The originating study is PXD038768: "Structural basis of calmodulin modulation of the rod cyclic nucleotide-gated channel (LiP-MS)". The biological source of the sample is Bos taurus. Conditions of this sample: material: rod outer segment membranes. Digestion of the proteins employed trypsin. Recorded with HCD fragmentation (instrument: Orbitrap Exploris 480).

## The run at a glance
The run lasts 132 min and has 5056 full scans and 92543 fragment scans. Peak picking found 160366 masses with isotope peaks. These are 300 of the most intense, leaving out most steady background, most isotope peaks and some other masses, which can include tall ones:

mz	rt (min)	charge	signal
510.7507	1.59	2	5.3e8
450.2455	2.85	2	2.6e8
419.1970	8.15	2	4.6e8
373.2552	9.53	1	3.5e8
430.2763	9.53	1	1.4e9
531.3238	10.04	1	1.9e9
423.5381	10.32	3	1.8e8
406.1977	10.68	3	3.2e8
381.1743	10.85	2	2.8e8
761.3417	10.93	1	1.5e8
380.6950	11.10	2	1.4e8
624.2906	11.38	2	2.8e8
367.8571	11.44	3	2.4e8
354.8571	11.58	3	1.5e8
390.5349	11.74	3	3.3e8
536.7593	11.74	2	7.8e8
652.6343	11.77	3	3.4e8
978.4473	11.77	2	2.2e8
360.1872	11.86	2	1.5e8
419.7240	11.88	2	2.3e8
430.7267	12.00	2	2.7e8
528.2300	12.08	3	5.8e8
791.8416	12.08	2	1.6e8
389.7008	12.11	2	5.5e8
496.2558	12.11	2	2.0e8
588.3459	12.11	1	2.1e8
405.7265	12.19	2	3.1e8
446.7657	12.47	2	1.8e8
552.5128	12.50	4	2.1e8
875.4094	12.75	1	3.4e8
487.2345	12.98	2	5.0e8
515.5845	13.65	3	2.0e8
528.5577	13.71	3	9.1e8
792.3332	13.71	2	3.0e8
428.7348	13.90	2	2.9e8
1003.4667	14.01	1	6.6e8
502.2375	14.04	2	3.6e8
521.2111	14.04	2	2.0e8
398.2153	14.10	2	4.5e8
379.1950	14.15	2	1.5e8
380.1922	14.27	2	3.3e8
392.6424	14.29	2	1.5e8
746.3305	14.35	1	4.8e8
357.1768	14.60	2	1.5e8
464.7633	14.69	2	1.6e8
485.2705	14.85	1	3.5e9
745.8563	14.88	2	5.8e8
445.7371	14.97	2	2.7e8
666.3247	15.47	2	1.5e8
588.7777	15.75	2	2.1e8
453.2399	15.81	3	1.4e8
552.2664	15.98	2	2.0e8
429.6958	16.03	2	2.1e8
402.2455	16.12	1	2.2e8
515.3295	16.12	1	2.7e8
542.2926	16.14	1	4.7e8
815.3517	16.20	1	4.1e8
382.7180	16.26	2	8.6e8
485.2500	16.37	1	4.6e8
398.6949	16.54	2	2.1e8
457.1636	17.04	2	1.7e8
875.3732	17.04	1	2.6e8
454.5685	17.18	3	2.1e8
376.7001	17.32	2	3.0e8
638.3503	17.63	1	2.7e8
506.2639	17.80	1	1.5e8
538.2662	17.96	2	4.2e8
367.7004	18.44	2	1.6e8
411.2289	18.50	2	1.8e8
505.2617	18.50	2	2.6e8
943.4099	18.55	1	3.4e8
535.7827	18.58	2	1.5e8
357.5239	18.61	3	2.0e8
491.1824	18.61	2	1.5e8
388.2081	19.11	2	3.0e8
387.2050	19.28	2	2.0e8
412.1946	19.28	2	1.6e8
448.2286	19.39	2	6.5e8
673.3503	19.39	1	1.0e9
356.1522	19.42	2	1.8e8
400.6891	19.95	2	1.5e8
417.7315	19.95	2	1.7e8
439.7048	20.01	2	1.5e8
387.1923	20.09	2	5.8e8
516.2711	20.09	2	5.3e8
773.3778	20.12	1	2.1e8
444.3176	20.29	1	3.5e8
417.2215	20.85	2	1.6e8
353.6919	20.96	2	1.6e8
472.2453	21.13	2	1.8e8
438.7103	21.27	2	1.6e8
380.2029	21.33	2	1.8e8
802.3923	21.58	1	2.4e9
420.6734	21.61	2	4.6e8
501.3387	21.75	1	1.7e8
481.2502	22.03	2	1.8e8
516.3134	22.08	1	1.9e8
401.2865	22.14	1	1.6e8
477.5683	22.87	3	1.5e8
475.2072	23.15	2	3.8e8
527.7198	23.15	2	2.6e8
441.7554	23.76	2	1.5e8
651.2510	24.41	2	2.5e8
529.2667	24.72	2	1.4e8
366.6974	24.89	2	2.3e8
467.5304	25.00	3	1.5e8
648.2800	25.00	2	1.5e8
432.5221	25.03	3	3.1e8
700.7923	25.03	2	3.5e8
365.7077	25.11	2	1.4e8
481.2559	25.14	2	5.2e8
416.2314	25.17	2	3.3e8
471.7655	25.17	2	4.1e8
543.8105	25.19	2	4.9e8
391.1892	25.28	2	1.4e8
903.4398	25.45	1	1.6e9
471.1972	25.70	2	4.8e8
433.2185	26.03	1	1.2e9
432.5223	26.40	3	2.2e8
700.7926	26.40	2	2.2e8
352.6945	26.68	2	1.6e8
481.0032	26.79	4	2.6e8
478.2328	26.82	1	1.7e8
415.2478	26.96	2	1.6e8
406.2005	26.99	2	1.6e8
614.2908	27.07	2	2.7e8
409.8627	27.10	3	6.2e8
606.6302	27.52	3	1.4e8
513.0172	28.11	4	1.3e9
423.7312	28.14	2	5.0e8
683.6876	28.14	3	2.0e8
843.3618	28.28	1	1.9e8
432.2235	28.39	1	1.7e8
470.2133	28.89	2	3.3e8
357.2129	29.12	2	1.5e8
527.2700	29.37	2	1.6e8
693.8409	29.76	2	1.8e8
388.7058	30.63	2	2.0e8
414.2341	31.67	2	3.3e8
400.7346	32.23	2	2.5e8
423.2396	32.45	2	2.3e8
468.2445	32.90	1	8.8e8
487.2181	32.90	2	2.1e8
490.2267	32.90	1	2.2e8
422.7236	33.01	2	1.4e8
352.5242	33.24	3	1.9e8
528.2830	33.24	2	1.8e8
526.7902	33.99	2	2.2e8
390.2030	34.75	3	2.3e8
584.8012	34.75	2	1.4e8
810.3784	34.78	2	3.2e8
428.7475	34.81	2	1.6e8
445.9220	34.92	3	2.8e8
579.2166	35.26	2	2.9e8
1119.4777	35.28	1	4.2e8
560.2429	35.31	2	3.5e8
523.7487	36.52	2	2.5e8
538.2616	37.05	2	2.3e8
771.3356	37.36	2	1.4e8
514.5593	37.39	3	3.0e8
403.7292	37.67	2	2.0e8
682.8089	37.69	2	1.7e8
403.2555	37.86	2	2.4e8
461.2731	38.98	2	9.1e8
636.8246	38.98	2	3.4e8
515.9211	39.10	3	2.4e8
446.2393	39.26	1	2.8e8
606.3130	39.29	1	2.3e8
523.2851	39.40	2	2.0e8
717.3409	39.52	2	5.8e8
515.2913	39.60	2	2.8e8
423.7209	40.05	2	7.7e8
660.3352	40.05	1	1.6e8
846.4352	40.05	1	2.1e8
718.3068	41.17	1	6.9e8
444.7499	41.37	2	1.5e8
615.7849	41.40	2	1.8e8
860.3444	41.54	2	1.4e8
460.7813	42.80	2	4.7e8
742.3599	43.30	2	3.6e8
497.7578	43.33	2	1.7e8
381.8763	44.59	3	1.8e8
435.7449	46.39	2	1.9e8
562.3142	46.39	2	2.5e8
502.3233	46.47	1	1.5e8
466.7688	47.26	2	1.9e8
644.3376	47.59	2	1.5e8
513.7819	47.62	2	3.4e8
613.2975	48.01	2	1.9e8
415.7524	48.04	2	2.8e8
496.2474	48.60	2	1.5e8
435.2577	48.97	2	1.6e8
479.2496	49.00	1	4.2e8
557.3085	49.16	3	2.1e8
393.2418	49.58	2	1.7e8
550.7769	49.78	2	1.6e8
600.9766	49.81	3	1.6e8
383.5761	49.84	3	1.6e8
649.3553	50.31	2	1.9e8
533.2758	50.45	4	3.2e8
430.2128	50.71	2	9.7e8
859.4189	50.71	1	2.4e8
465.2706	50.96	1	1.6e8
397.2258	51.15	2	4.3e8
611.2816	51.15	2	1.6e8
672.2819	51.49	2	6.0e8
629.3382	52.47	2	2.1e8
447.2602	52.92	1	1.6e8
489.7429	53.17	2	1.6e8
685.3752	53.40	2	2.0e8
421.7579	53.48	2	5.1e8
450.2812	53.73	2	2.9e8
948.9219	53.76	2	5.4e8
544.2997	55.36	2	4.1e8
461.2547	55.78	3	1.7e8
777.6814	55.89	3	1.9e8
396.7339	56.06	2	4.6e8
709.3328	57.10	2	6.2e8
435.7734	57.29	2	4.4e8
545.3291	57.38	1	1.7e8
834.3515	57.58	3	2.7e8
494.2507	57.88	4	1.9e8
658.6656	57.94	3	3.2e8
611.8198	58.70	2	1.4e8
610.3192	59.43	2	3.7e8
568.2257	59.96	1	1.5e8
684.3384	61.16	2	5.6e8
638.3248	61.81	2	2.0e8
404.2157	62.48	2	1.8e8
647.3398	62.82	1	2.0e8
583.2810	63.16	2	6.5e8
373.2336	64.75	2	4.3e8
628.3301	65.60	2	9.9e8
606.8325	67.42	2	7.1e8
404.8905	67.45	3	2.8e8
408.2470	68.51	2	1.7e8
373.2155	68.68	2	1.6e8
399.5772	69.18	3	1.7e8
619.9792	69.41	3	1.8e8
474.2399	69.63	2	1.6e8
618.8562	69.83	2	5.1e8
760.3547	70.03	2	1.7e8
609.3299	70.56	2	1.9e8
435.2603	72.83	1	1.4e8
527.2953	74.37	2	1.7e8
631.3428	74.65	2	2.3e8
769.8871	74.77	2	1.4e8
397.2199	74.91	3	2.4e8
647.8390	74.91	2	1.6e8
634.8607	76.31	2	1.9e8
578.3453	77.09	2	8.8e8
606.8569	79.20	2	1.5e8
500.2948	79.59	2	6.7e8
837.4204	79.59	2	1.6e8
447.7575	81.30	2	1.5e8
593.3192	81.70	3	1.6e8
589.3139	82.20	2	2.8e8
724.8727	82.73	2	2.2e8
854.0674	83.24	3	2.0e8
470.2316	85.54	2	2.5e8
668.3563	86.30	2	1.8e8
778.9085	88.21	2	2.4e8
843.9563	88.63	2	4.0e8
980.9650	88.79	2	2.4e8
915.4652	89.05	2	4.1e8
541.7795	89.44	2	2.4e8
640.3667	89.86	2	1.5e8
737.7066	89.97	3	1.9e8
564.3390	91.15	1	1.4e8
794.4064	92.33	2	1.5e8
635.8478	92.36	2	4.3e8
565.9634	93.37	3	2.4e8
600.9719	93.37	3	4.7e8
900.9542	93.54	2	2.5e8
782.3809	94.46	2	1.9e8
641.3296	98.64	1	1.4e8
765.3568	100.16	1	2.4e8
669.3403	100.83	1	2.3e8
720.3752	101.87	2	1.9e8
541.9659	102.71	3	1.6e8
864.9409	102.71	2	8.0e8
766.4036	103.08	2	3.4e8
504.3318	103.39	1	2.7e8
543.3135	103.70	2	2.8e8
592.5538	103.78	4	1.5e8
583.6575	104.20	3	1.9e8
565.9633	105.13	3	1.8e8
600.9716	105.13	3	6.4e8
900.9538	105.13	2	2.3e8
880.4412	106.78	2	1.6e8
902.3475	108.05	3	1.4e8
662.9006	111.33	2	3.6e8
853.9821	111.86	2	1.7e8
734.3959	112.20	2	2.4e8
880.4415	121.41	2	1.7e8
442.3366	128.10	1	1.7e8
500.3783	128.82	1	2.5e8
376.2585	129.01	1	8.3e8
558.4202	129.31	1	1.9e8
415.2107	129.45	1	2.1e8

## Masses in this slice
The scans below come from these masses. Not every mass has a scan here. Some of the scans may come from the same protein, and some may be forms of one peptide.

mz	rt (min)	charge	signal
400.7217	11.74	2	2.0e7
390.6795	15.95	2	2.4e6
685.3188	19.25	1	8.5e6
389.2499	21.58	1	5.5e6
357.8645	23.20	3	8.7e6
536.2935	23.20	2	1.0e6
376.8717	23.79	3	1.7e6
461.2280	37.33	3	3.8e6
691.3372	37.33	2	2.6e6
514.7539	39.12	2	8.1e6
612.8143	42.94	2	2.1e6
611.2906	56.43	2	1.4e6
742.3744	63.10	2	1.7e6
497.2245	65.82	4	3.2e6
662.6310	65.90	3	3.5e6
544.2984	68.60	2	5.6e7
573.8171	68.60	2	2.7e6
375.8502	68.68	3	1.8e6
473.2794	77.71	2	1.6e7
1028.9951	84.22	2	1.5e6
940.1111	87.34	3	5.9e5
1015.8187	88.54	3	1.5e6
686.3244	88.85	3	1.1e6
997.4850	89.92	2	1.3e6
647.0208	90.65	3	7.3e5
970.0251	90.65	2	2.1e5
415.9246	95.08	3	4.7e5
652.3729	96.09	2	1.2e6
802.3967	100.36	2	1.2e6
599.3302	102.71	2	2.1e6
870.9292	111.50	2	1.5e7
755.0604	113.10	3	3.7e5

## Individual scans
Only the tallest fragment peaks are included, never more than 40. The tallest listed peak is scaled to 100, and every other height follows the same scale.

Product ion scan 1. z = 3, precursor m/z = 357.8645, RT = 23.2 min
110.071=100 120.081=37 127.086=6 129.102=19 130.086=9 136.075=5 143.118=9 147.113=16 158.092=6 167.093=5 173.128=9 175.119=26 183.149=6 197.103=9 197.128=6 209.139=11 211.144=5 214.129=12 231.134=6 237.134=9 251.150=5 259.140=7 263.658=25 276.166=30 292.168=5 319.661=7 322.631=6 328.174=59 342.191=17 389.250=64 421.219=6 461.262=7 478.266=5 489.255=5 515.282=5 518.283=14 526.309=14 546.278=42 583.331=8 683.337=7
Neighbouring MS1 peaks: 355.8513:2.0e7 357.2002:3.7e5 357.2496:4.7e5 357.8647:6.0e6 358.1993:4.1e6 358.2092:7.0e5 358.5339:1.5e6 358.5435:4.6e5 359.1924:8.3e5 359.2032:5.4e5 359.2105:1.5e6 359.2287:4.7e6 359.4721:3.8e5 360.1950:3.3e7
Leading candidate: GRQFGHLTR
Match confidence: 99%
Fragment annotation: 175.119 = y1 | 276.166 = y2 | 389.250 = y3 | 526.309 = y4 | 263.658 = y4²⁺ | 583.331 = y5 | 292.168 = y5²⁺ | 214.129 = b2 | 342.191 = b3 | 489.255 = b4 | 546.278 = b5 | 683.337 = b6 | 158.092 = y1-NH3 | 259.140 = y2-NH3 | 421.219 = y7-NH3²⁺ | 197.103 = b2-NH3 | 461.262 = a4 | 518.283 = a5 | 251.150 = HL internal | 110.071 = immonium H | 120.081 = immonium F

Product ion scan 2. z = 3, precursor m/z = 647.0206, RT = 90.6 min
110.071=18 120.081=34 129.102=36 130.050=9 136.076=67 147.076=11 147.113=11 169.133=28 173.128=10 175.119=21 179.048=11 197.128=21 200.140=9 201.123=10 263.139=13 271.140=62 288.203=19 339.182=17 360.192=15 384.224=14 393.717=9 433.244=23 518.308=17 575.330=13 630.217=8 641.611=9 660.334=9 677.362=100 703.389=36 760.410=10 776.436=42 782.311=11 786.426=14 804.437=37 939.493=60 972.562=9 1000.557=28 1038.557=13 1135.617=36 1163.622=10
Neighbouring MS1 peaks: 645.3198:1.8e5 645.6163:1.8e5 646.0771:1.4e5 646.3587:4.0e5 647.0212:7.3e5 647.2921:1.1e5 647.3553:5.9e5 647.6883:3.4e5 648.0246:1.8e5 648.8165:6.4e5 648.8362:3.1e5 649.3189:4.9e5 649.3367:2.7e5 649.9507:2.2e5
Leading candidate: RYVVGQTPVYVPYEIR
Match confidence: 99%
Fragment annotation: 175.119 = y1 | 288.203 = y2 | 677.362 = y5 | 339.182 = y5²⁺ | 776.436 = y6 | 939.493 = y7 | 1038.557 = y8 | 1135.617 = y9 | 518.308 = b4 | 575.330 = b5 | 703.389 = b6 | 804.437 = b7 | 1000.557 = b9 | 1163.622 = b10 | 660.334 = y5-NH3 | 786.426 = b7-H2O | 393.717 = b7-H2O²⁺ | 972.562 = a9 | 169.133 = PV-CO internal | 197.128 = PV internal | 263.139 = YV internal | 360.192 = PVY internal | 384.224 = VVGQ internal | 136.076 = immonium Y

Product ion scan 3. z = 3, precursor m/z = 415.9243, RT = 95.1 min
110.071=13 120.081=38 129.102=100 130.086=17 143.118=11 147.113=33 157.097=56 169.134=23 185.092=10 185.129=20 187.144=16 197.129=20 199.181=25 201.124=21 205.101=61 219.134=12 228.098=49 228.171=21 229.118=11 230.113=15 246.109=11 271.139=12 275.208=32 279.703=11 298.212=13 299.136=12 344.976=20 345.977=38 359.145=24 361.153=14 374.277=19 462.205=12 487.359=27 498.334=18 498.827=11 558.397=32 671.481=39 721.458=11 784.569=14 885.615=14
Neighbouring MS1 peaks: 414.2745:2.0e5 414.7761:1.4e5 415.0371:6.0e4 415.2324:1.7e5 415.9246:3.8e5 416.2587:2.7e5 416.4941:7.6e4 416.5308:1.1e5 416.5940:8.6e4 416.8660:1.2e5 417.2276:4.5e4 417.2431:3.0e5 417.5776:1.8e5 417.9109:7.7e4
Leading candidate: TMQTLLALVKK
Match confidence: 99%
Fragment annotation: 147.113 = y1 | 275.208 = y2 | 374.277 = y3 | 487.359 = y4 | 558.397 = y5 | 279.703 = y5²⁺ | 671.481 = y6 | 784.569 = y7 | 885.615 = y8 | 361.153 = b3 | 462.205 = b4 | 129.102 = y1-H2O | 130.086 = y1-NH3 | 498.334 = y9-H2O²⁺ | 498.827 = y9-NH3²⁺ | 205.101 = a2 | 298.212 = LLA internal

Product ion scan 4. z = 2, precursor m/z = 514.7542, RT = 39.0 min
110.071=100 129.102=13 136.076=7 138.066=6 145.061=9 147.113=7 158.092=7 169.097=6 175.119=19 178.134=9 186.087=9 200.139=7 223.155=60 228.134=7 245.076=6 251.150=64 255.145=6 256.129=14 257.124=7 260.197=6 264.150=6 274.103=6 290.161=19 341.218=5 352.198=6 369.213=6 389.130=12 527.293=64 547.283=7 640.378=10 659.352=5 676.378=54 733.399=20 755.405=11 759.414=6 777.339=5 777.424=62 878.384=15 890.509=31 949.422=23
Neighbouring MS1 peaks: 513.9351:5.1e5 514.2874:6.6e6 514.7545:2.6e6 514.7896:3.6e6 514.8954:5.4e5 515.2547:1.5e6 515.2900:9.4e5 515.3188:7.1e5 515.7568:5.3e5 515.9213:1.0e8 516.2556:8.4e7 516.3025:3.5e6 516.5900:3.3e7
Leading candidate: SGEDLPSAPR
Match confidence: 99%
Fragment annotation: 175.119 = y1 | 527.293 = y5 | 264.150 = y5²⁺ | 640.378 = y6 | 755.405 = y7 | 145.061 = b2 | 274.103 = b3 | 389.130 = b4 | 158.092 = y1-NH3 | 255.145 = y2-NH3 | 256.129 = PSA internal | 369.213 = LPSA internal

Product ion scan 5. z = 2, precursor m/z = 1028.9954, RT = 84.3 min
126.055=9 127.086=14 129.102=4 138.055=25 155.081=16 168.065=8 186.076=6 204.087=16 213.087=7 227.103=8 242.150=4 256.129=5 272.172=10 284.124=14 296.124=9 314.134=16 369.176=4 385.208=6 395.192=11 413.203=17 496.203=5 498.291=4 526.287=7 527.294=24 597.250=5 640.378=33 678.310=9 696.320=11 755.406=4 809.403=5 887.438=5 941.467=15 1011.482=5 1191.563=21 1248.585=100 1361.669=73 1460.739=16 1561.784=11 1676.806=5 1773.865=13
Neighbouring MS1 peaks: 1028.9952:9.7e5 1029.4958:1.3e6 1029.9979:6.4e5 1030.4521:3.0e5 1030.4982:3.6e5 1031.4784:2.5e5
Against scan 4, the neutral mass is about 1028.48 Da heavier. Recurring here: that scan's y5, y6 and y7.
Leading candidate: GPEPDTVIGYSGEDLPSAPR
Match confidence: 99%
Fragment annotation: 272.172 = y2 | 527.294 = y5 | 640.378 = y6 | 755.406 = y7 | 941.467 = y9 | 1191.563 = y11 | 1248.585 = y12 | 1361.669 = y13 | 1460.739 = y14 | 1561.784 = y15 | 1676.806 = y16 | 1773.865 = y17 | 887.438 = y17²⁺ | 155.081 = b2 | 284.124 = b3 | 496.203 = b5 | 597.250 = b6 | 696.320 = b7 | 809.403 = b8 | 678.310 = b7-H2O | 1011.482 = b10-H2O | 127.086 = a2 | 256.129 = a3 | 213.087 = PD internal | 227.103 = PE internal | 296.124 = PDT-H2O internal | 314.134 = PDT internal | 413.203 = PDTV internal | 526.287 = PDTVI internal

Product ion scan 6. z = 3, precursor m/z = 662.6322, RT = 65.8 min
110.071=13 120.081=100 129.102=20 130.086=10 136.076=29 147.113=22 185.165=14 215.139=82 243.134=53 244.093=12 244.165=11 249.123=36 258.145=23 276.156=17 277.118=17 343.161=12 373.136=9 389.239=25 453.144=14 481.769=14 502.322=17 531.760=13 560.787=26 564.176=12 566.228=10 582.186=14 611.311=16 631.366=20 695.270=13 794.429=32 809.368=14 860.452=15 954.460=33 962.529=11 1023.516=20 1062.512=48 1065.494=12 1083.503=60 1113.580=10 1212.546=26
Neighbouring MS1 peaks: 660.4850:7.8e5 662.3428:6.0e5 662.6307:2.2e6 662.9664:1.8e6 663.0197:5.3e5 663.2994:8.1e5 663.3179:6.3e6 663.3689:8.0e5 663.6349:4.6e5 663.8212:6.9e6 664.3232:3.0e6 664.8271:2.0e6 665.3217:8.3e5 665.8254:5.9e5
Leading candidate: FEEDQFQPGVWHDHSK
Match confidence: 80%
Fragment annotation: 147.113 = y1 | 809.368 = y6 | 1062.512 = y9 | 531.760 = y9²⁺ | 277.118 = b2 | 129.102 = y1-H2O | 130.086 = y1-NH3 | 249.123 = a2 | 373.136 = EDQ internal | 110.071 = immonium H | 120.081 = immonium F

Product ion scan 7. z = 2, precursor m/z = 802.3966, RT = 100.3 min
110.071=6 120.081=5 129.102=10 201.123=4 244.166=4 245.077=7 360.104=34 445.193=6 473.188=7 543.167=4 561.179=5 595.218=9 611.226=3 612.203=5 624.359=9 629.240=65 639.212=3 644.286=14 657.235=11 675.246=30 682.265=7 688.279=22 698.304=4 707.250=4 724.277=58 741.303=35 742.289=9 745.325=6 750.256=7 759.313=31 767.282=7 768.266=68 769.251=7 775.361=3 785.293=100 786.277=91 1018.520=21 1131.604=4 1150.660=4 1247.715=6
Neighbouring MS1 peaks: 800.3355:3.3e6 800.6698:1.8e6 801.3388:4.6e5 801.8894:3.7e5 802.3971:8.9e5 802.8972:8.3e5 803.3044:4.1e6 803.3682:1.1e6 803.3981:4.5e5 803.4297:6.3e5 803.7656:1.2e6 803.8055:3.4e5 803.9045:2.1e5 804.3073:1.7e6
Leading candidate: DEDILPSDFGGTLPK
Match confidence: 70%
Fragment annotation: 244.166 = y2 | 1018.520 = y10 | 1131.604 = y11 | 245.077 = b2 | 360.104 = b3 | 473.188 = b4 | 129.102 = y1-H2O | 445.193 = a4 | 120.081 = immonium F

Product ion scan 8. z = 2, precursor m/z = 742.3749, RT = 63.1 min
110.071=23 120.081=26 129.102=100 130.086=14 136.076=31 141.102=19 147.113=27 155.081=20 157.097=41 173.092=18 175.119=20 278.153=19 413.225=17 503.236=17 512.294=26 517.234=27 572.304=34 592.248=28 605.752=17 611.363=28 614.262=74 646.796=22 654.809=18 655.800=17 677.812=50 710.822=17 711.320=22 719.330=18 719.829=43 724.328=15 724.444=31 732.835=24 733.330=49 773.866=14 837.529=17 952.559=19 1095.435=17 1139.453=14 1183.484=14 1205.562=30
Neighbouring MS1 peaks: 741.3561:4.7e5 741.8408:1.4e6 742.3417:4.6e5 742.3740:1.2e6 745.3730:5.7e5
Leading candidate: EASDEDLLVVHTR
Match confidence: 99%
Fragment annotation: 175.119 = y1 | 413.225 = y3 | 512.294 = y4 | 611.363 = y5 | 724.444 = y6 | 837.529 = y7 | 952.559 = y8 | 173.092 = a2 | 110.071 = immonium H

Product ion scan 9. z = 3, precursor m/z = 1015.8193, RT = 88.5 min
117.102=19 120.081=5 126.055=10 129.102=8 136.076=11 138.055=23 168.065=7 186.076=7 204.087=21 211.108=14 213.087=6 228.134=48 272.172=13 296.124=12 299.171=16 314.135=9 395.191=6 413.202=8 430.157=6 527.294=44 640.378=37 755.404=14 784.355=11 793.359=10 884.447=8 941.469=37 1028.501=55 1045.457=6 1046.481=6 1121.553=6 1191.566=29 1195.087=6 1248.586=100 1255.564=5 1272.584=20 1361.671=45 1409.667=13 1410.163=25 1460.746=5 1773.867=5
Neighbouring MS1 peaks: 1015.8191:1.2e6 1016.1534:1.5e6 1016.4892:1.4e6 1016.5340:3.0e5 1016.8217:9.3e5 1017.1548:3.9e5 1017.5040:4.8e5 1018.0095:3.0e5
Relative to scan 5, this peptide measures about 988.46 Da heavier. Recurring here: that scan's y6, y7, y9, y11, y12, y13, y14 and y17. Moved by the same mass: scan 5's b3 to 1272.584 (b12 here).
Leading candidate: VQAENDFGKGPEPDTVIGYSGEDLPSAPR
Match confidence: 99%
Fragment annotation: 272.172 = y2 | 527.294 = y5 | 640.378 = y6 | 755.404 = y7 | 884.447 = y8 | 941.469 = y9 | 1028.501 = y10 | 1191.566 = y11 | 1248.586 = y12 | 1361.671 = y13 | 1460.746 = y14 | 1773.867 = y17 | 1121.553 = y22²⁺ | 1195.087 = y23²⁺ | 1409.667 = y27²⁺ | 228.134 = b2 | 299.171 = b3 | 1046.481 = b10 | 1272.584 = b12 | 793.359 = b15²⁺ | 211.108 = b2-NH3 | 1255.564 = b12-NH3 | 784.355 = b15-H2O²⁺ | 213.087 = PD internal | 296.124 = PDT-H2O internal | 314.135 = PDT internal | 413.202 = PDTV internal | 430.157 = AEND internal | 120.081 = immonium F | 136.076 = immonium Y | 1410.163 = y27²⁺ 13C

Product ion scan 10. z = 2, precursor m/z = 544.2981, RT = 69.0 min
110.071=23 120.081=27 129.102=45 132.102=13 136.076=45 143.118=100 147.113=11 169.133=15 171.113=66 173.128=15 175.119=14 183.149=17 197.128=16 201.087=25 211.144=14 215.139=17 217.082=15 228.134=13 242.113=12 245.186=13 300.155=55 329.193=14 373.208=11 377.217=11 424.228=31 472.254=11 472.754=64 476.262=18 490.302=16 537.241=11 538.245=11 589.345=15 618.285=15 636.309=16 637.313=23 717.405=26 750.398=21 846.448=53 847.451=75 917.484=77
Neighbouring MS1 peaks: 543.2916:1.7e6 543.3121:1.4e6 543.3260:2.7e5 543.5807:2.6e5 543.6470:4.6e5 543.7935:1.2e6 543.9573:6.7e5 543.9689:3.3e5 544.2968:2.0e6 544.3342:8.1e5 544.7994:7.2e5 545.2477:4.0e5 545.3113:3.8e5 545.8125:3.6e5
Leading candidate: AVAEQLFGPR
Match confidence: 99%
Fragment annotation: 175.119 = y1 | 329.193 = y3 | 476.262 = y4 | 589.345 = y5 | 717.405 = y6 | 846.448 = y7 | 917.484 = y8 | 171.113 = b2 | 143.118 = a2 | 300.155 = VAE internal | 120.081 = immonium F

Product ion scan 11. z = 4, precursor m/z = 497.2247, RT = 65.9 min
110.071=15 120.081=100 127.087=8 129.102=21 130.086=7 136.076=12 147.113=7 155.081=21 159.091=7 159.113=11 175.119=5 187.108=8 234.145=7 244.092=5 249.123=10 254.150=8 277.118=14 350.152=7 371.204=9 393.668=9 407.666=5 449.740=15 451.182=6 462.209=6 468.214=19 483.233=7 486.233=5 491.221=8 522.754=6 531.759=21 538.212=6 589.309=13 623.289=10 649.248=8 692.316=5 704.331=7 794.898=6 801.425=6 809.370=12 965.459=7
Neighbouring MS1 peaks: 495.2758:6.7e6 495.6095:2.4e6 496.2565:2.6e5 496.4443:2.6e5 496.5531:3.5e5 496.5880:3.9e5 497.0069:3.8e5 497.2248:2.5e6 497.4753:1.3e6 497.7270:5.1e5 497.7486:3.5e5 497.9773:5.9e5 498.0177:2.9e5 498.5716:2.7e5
Leading candidate: FEEDQFQPGVWHDHSK
Match confidence: 99%
Fragment annotation: 147.113 = y1 | 234.145 = y2 | 371.204 = y3 | 486.233 = y4 | 623.289 = y5 | 809.370 = y6 | 965.459 = y8 | 483.233 = y8²⁺ | 531.759 = y9²⁺ | 277.118 = b2 | 649.248 = b5 | 129.102 = y1-H2O | 130.086 = y1-NH3 | 522.754 = y9-H2O²⁺ | 249.123 = a2 | 127.087 = PG-CO internal | 155.081 = PG internal | 244.092 = DQ internal | 254.150 = PGV internal | 692.316 = PGVWHD internal | 110.071 = immonium H | 120.081 = immonium F | 159.091 = immonium W

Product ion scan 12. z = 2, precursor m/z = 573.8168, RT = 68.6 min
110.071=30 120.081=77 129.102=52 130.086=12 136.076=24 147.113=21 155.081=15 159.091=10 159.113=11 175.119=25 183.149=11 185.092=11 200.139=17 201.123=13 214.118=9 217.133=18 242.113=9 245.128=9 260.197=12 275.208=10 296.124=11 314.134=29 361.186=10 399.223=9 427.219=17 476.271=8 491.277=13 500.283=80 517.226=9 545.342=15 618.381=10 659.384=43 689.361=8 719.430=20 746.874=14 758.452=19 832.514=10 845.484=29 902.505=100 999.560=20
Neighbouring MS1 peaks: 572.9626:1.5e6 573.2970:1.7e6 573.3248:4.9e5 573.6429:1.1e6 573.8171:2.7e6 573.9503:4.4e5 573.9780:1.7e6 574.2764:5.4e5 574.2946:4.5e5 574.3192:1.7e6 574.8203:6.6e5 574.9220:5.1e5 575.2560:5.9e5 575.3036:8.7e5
Leading candidate: FPGSVNSAVLR
Match confidence: 99%
Fragment annotation: 175.119 = y1 | 545.342 = y5 | 659.384 = y6 | 758.452 = y7 | 845.484 = y8 | 902.505 = y9 | 999.560 = y10 | 500.283 = y10²⁺ | 245.128 = b2 | 491.277 = y10-H2O²⁺ | 217.133 = a2 | 155.081 = PG internal | 214.118 = VN internal | 242.113 = PGS internal | 120.081 = immonium F

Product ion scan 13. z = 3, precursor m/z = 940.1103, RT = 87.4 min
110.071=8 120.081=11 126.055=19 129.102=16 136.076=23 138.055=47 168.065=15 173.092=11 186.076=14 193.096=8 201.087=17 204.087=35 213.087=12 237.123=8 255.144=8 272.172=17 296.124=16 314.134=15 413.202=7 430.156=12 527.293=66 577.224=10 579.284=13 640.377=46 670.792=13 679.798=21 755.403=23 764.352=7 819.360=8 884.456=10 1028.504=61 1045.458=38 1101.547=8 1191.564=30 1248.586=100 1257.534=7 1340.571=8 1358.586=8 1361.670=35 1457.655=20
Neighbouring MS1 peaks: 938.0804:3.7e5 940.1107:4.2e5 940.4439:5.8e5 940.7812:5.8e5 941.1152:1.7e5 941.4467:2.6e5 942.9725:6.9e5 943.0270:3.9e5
Compared with scan 9, this peptide measures about 227.13 Da lighter. The peaks in common include scan 9's y2, y5, y6, y7, y10, y11, y12 and y13. Moved by the same mass, divided by the ion's charge: that scan's b10 to 819.360 (b8 here), b12 to 1045.458 (b10 here), b15²⁺ to 679.798 (b13²⁺ here).
Leading candidate: AENDFGKGPEPDTVIGYSGEDLPSAPR
Match confidence: 99%
Fragment annotation: 272.172 = y2 | 527.293 = y5 | 640.377 = y6 | 755.403 = y7 | 1028.504 = y10 | 1191.564 = y11 | 1248.586 = y12 | 1361.670 = y13 | 201.087 = b2 | 430.156 = b4 | 577.224 = b5 | 819.360 = b8 | 1045.458 = b10 | 1257.534 = b12 | 1358.586 = b13 | 679.798 = b13²⁺ | 1457.655 = b14 | 255.144 = y2-NH3 | 1340.571 = b13-H2O | 670.792 = b13-H2O²⁺ | 173.092 = a2 | 213.087 = PD internal | 296.124 = PDT-H2O internal | 314.134 = PDT internal | 413.202 = PDTV internal | 120.081 = immonium F | 136.076 = immonium Y

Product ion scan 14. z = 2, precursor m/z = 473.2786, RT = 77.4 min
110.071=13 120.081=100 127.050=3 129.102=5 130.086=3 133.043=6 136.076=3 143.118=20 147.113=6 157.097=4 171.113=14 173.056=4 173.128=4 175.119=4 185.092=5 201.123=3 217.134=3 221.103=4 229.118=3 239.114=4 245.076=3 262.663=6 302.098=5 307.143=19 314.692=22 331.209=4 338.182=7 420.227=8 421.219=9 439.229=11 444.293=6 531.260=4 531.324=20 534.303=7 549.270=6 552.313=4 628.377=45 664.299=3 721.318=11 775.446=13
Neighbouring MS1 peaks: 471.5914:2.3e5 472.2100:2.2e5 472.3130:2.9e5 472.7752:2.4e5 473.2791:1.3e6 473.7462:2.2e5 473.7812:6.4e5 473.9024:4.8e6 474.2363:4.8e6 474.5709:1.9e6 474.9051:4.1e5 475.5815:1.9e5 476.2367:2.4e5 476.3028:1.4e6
Leading candidate: no peptide assigned
A peptide near this m/z would explain some peaks: SLHTLFGDELC[Carbamidomethyl]K (3+), giving 147.113 = y1 | 201.123 = b2 | 307.143 = y2 | 338.182 = b3 | 420.227 = y3 | 439.229 = b4 | 549.270 = y4 | 552.313 = b5 | 664.299 = y5 | 721.318 = y6

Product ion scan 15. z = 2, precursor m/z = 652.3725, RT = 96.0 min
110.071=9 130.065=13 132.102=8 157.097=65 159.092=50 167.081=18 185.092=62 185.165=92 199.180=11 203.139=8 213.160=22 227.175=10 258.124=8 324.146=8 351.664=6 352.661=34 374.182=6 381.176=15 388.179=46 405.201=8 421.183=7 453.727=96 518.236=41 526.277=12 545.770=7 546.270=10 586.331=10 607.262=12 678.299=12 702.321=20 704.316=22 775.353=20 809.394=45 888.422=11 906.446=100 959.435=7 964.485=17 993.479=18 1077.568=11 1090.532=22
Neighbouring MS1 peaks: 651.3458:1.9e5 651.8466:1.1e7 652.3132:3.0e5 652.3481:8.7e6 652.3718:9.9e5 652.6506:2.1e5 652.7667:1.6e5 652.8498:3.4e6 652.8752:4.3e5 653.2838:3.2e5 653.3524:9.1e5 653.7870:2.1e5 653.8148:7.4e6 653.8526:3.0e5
Leading candidate: ILIGSSFPLSGGR
Match confidence: 55%
Fragment annotation: 586.331 = y6 | 964.485 = y10 | 1077.568 = y11 | 227.175 = b2 | 199.180 = a2

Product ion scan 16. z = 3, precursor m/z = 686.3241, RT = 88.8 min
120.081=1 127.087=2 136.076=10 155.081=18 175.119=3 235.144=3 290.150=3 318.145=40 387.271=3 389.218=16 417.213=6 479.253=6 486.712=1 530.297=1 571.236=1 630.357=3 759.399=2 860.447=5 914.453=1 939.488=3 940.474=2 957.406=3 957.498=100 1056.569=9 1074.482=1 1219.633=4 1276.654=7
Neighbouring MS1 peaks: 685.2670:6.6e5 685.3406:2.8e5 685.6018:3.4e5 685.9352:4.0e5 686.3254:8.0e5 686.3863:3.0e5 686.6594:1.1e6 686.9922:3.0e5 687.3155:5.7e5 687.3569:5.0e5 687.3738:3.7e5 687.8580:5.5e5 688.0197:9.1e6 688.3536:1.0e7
Leading candidate: PFGPQVEEVC[Carbamidomethyl]C[Carbamidomethyl]LETHVR
Match confidence: 60%
Fragment annotation: 175.119 = y1 | 914.453 = y7 | 1074.482 = y8 | 120.081 = immonium F

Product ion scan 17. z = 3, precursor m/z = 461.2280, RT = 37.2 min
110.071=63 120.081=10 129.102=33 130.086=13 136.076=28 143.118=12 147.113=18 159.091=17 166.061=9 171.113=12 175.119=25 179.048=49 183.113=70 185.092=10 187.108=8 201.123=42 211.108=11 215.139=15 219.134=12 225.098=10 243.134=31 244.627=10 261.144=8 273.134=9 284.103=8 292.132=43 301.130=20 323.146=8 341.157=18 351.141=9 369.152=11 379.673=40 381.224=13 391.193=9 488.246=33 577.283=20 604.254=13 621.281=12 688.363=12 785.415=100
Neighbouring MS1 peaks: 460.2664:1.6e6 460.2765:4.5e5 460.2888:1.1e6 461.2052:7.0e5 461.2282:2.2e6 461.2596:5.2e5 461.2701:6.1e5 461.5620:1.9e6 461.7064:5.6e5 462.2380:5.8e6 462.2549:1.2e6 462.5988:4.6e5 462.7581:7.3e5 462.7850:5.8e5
Leading candidate: EVGSSHPSLPSER
Match confidence: 99%
Fragment annotation: 175.119 = y1 | 391.193 = y3 | 488.246 = y4 | 244.627 = y4²⁺ | 688.363 = y6 | 785.415 = y7 | 577.283 = y11²⁺ | 211.108 = b2-H2O | 201.123 = a2 | 369.152 = GSSH internal | 110.071 = immonium H

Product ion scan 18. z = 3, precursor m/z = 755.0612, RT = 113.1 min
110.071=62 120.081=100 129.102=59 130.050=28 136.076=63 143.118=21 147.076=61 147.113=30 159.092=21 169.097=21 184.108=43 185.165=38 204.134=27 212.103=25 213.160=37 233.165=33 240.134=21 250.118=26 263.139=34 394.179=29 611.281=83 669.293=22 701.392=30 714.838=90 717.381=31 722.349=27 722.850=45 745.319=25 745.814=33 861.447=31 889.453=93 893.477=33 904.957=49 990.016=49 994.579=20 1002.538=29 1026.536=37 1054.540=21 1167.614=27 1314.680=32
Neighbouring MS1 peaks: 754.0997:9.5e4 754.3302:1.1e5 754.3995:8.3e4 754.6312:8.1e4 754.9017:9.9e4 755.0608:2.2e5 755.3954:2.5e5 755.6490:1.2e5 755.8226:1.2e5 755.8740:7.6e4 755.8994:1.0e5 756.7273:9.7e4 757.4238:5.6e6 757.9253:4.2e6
Leading candidate: NPPAAQAWLFTDHLIQQQGK
Match confidence: 90%
Fragment annotation: 147.113 = y1 | 204.134 = y2 | 701.392 = y6 | 1167.614 = y10 | 1314.680 = y11 | 1026.536 = y18²⁺ | 212.103 = b2 | 129.102 = y1-H2O | 184.108 = a2 | 240.134 = PAA internal | 110.071 = immonium H | 120.081 = immonium F | 159.092 = immonium W

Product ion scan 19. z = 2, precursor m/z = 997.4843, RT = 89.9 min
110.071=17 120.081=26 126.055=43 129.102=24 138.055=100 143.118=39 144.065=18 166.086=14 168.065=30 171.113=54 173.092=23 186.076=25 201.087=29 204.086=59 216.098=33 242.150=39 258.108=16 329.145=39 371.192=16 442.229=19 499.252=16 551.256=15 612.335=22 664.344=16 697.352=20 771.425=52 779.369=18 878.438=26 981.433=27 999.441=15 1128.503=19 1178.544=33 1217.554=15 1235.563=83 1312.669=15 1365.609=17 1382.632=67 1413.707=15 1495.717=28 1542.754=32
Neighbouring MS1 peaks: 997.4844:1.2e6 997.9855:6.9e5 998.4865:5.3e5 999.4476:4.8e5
Relative to scan 10, this peptide measures about 906.37 Da heavier. Shared peaks include that scan's b2. Shifted by that mass: that scan's y3 to 1235.563 (y11 here), y4 to 1382.632 (y12 here), y5 to 1495.717 (y13 here).
Leading candidate: AVAEQLFGPRDQTENTAF
Match confidence: 99%
Fragment annotation: 166.086 = y1 | 1178.544 = y10 | 1235.563 = y11 | 1382.632 = y12 | 1495.717 = y13 | 171.113 = b2 | 242.150 = b3 | 371.192 = b4 | 499.252 = b5 | 612.335 = b6 | 1312.669 = b12 | 1413.707 = b13 | 1542.754 = b14 | 1217.554 = y11-H2O | 1365.609 = y12-NH3 | 143.118 = a2 | 173.092 = TA internal | 201.087 = AE internal | 216.098 = NT internal | 258.108 = EQ internal | 329.145 = AEQ internal | 442.229 = AEQL internal | 120.081 = immonium F

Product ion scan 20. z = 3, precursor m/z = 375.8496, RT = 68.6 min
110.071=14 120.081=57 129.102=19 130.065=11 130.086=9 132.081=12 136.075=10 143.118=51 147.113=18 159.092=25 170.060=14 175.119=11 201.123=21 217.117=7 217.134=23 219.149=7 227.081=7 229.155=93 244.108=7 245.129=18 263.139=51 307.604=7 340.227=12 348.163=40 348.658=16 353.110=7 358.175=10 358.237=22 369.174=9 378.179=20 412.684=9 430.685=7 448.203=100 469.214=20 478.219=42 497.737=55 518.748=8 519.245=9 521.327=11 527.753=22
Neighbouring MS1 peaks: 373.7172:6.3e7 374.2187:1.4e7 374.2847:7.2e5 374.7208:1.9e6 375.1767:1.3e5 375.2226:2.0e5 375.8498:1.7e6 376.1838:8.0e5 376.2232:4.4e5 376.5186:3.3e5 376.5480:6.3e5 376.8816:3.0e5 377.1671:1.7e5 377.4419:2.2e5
Leading candidate: no peptide assigned

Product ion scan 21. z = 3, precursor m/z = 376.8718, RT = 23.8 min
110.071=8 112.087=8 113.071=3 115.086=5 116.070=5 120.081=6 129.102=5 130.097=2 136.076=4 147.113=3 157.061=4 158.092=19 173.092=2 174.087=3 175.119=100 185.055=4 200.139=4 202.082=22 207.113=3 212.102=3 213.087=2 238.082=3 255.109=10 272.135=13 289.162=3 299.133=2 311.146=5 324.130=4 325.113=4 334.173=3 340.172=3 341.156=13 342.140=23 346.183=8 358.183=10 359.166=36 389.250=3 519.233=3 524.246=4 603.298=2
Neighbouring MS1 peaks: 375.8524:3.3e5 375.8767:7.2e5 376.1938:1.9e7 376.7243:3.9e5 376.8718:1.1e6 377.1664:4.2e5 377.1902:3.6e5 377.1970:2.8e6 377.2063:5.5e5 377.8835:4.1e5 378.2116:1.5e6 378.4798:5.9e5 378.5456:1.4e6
Leading candidate: unidentified

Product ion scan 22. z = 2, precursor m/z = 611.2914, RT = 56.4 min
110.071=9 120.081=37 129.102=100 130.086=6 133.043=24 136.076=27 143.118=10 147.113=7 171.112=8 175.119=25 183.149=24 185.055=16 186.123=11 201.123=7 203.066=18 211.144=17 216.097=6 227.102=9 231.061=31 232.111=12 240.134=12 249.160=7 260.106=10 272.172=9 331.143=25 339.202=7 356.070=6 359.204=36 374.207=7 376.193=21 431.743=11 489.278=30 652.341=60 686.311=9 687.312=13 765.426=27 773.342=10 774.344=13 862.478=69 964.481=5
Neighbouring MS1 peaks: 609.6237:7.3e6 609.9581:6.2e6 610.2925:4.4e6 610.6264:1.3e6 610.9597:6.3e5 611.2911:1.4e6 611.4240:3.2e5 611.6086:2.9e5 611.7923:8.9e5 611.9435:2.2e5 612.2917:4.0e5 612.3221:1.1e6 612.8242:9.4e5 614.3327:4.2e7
Leading candidate: DDEPLYISNR
Match confidence: 99%
Fragment annotation: 175.119 = y1 | 376.193 = y3 | 489.278 = y4 | 652.341 = y5 | 765.426 = y6 | 862.478 = y7 | 431.743 = y7²⁺ | 231.061 = b2 | 374.207 = y6-H2O²⁺ | 203.066 = a2 | 183.149 = PL-CO internal | 201.123 = IS internal | 211.144 = PL internal | 227.102 = EP internal | 136.076 = immonium Y

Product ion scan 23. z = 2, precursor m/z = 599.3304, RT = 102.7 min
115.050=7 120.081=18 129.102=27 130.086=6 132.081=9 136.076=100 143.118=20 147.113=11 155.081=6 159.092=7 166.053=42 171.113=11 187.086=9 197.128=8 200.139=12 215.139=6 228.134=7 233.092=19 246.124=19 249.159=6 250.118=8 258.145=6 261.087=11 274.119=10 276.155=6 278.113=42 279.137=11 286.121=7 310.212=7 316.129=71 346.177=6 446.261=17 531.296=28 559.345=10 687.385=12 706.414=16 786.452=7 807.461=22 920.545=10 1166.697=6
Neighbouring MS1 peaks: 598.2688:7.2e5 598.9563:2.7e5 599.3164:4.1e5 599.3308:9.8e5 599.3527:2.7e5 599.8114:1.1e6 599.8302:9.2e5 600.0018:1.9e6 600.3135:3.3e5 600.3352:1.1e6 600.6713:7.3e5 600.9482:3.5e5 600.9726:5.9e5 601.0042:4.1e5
Leading candidate: YNITFLGLEK
Match confidence: 99%
Fragment annotation: 147.113 = y1 | 276.155 = y2 | 446.261 = y4 | 559.345 = y5 | 706.414 = y6 | 807.461 = y7 | 920.545 = y8 | 278.113 = b2 | 129.102 = y1-H2O | 130.086 = y1-NH3 | 258.145 = y2-H2O | 261.087 = b2-NH3 | 250.118 = a2 | 143.118 = LG-CO internal | 171.113 = LG internal | 197.128 = IT-H2O internal | 200.139 = NI-CO internal | 215.139 = IT internal | 228.134 = NI internal | 120.081 = immonium F | 136.076 = immonium Y
Probable co-eluting peptide: SWETKPGLLVGVPGMVK (3+), giving 274.119 = b2 | 531.296 = y5 | 687.385 = y7 | 786.452 = y8 | 1166.697 = y12

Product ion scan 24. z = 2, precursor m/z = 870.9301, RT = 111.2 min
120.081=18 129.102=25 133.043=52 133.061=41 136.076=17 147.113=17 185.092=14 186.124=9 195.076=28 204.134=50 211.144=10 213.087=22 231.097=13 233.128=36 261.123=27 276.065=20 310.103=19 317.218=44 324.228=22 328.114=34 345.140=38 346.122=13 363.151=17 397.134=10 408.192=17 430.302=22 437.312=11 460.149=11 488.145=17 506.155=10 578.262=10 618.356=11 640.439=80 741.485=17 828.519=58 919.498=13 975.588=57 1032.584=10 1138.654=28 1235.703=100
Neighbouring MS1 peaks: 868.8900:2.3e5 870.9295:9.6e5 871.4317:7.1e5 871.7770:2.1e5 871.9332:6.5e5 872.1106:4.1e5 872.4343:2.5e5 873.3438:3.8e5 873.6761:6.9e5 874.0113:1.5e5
Leading candidate: none found

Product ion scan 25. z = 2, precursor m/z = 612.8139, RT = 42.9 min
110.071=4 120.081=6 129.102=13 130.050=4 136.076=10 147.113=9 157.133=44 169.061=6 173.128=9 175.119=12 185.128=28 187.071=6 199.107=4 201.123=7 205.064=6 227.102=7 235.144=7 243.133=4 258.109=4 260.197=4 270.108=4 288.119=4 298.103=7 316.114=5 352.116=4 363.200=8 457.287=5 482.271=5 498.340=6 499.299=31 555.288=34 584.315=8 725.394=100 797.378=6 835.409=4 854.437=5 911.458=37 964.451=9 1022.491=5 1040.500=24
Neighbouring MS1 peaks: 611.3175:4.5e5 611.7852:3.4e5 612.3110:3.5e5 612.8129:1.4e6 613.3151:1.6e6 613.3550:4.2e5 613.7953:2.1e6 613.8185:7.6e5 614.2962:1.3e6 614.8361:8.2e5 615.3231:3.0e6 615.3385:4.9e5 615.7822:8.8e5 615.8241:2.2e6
Leading candidate: ALEGEPEPQVR
Match confidence: 99%
Fragment annotation: 175.119 = y1 | 499.299 = y4 | 725.394 = y6 | 363.200 = y6²⁺ | 854.437 = y7 | 911.458 = y8 | 1040.500 = y9 | 185.128 = b2 | 482.271 = y4-NH3 | 1022.491 = y9-H2O | 157.133 = a2 | 169.061 = EG-H2O internal | 187.071 = EG internal | 199.107 = EP-CO internal | 227.102 = EP internal | 243.133 = LE internal | 298.103 = EGE-H2O internal | 316.114 = EGE internal

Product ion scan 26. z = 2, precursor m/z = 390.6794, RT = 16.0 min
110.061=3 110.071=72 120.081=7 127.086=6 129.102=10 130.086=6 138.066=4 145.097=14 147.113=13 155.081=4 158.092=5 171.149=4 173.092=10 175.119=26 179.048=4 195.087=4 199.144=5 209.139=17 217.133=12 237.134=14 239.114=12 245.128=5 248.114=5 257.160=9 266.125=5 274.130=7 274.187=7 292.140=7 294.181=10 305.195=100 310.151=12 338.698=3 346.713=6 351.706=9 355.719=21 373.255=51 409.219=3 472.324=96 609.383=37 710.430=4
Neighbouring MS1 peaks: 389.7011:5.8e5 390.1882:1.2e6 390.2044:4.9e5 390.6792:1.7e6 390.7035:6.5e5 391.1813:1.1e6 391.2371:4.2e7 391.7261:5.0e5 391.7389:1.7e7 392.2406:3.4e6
Leading candidate: no reliable match

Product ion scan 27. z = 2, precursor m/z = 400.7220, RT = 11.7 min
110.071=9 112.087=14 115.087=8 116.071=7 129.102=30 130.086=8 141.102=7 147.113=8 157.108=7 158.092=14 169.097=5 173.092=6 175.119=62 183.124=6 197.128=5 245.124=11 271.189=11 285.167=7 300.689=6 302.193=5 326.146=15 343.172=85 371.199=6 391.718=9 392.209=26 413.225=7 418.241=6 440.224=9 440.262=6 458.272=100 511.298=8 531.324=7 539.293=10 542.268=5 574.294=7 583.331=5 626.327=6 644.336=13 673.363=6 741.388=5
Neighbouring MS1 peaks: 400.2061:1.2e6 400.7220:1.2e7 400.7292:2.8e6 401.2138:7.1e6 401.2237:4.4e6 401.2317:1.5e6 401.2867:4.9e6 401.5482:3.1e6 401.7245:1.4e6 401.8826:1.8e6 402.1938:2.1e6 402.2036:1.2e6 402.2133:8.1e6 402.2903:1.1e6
Leading candidate: RADPVSR
Match confidence: 98%
Fragment annotation: 175.119 = y1 | 458.272 = y4 | 644.336 = y6 | 343.172 = b3 | 440.224 = b4 | 539.293 = b5 | 626.327 = b6 | 157.108 = y1-H2O | 158.092 = y1-NH3 | 245.124 = y2-NH3 | 440.262 = y4-H2O | 326.146 = b3-NH3 | 511.298 = a5 | 391.718 = p-H2O²⁺ | 392.209 = p-NH3²⁺ | 197.128 = PV internal | 112.087 = immonium R-NH3

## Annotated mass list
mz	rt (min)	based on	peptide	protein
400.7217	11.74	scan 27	RADPVSR	NFASC
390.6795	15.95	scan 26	no label	-
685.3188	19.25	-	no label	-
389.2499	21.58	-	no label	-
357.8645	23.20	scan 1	GRQFGHLTR	UQCRQ
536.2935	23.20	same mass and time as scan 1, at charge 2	GRQFGHLTR	UQCRQ
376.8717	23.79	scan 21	no label	-
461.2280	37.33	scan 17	EVGSSHPSLPSER	NFASC
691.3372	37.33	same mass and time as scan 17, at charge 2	EVGSSHPSLPSER	NFASC
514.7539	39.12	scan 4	SGEDLPSAPR	NFASC
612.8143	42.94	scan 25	ALEGEPEPQVR	AIFM1
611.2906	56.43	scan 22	DDEPLYISNR	NFASC
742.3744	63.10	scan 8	EASDEDLLVVHTR	HDAC11
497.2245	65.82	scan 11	FEEDQFQPGVWHDHSK	NFASC
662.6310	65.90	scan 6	FEEDQFQPGVWHDHSK (uncertain)	NFASC, if the peptide is right
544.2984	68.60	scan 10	AVAEQLFGPR	RLBP1
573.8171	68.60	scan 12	FPGSVNSAVLR	NFASC
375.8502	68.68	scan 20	no label	-
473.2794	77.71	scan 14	no label	-
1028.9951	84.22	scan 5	GPEPDTVIGYSGEDLPSAPR	NFASC
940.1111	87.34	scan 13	AENDFGKGPEPDTVIGYSGEDLPSAPR	NFASC
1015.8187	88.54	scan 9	VQAENDFGKGPEPDTVIGYSGEDLPSAPR	NFASC
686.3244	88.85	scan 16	PFGPQVEEVC[Carbamidomethyl]C[Carbamidomethyl]LETHVR (uncertain)	PADI2, if the peptide is right
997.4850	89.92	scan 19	AVAEQLFGPRDQTENTAF	RLBP1
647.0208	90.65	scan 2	RYVVGQTPVYVPYEIR	NFASC
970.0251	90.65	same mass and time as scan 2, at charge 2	RYVVGQTPVYVPYEIR	NFASC
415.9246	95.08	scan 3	TMQTLLALVKK	HPRT1
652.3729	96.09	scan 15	ILIGSSFPLSGGR (uncertain)	PADI2, if the peptide is right
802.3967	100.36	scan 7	DEDILPSDFGGTLPK (uncertain)	RLBP1, if the peptide is right
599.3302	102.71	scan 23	YNITFLGLEK	HDAC11
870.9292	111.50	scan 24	no label	-
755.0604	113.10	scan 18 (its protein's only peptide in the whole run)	NPPAAQAWLFTDHLIQQQGK	GALNT16 (rests on one peptide)

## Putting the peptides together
- Scans 2, 4, 5, 9, 11, 12, 13, 17, 22 and 27: 10 peptides of Neurofascin (NFASC, A0A3Q1MFX0). These scans cover residues 655-664, 760-786, 802-814, 880-924 and 984-990 of its 1332 residues. Scan 6 may belong here too.
- Scans 8 and 23: 2 peptides of Histone deacetylase 11 (HDAC11, A0ABI0P5M9). These scans cover residues 221-230 and 262-274 of its 544 residues.
- Scans 10 and 19: 2 peptides of Retinaldehyde-binding protein 1 (RLBP1, P10123). These scans cover residues 300-317 of its 317 residues. Scan 7 may belong here too.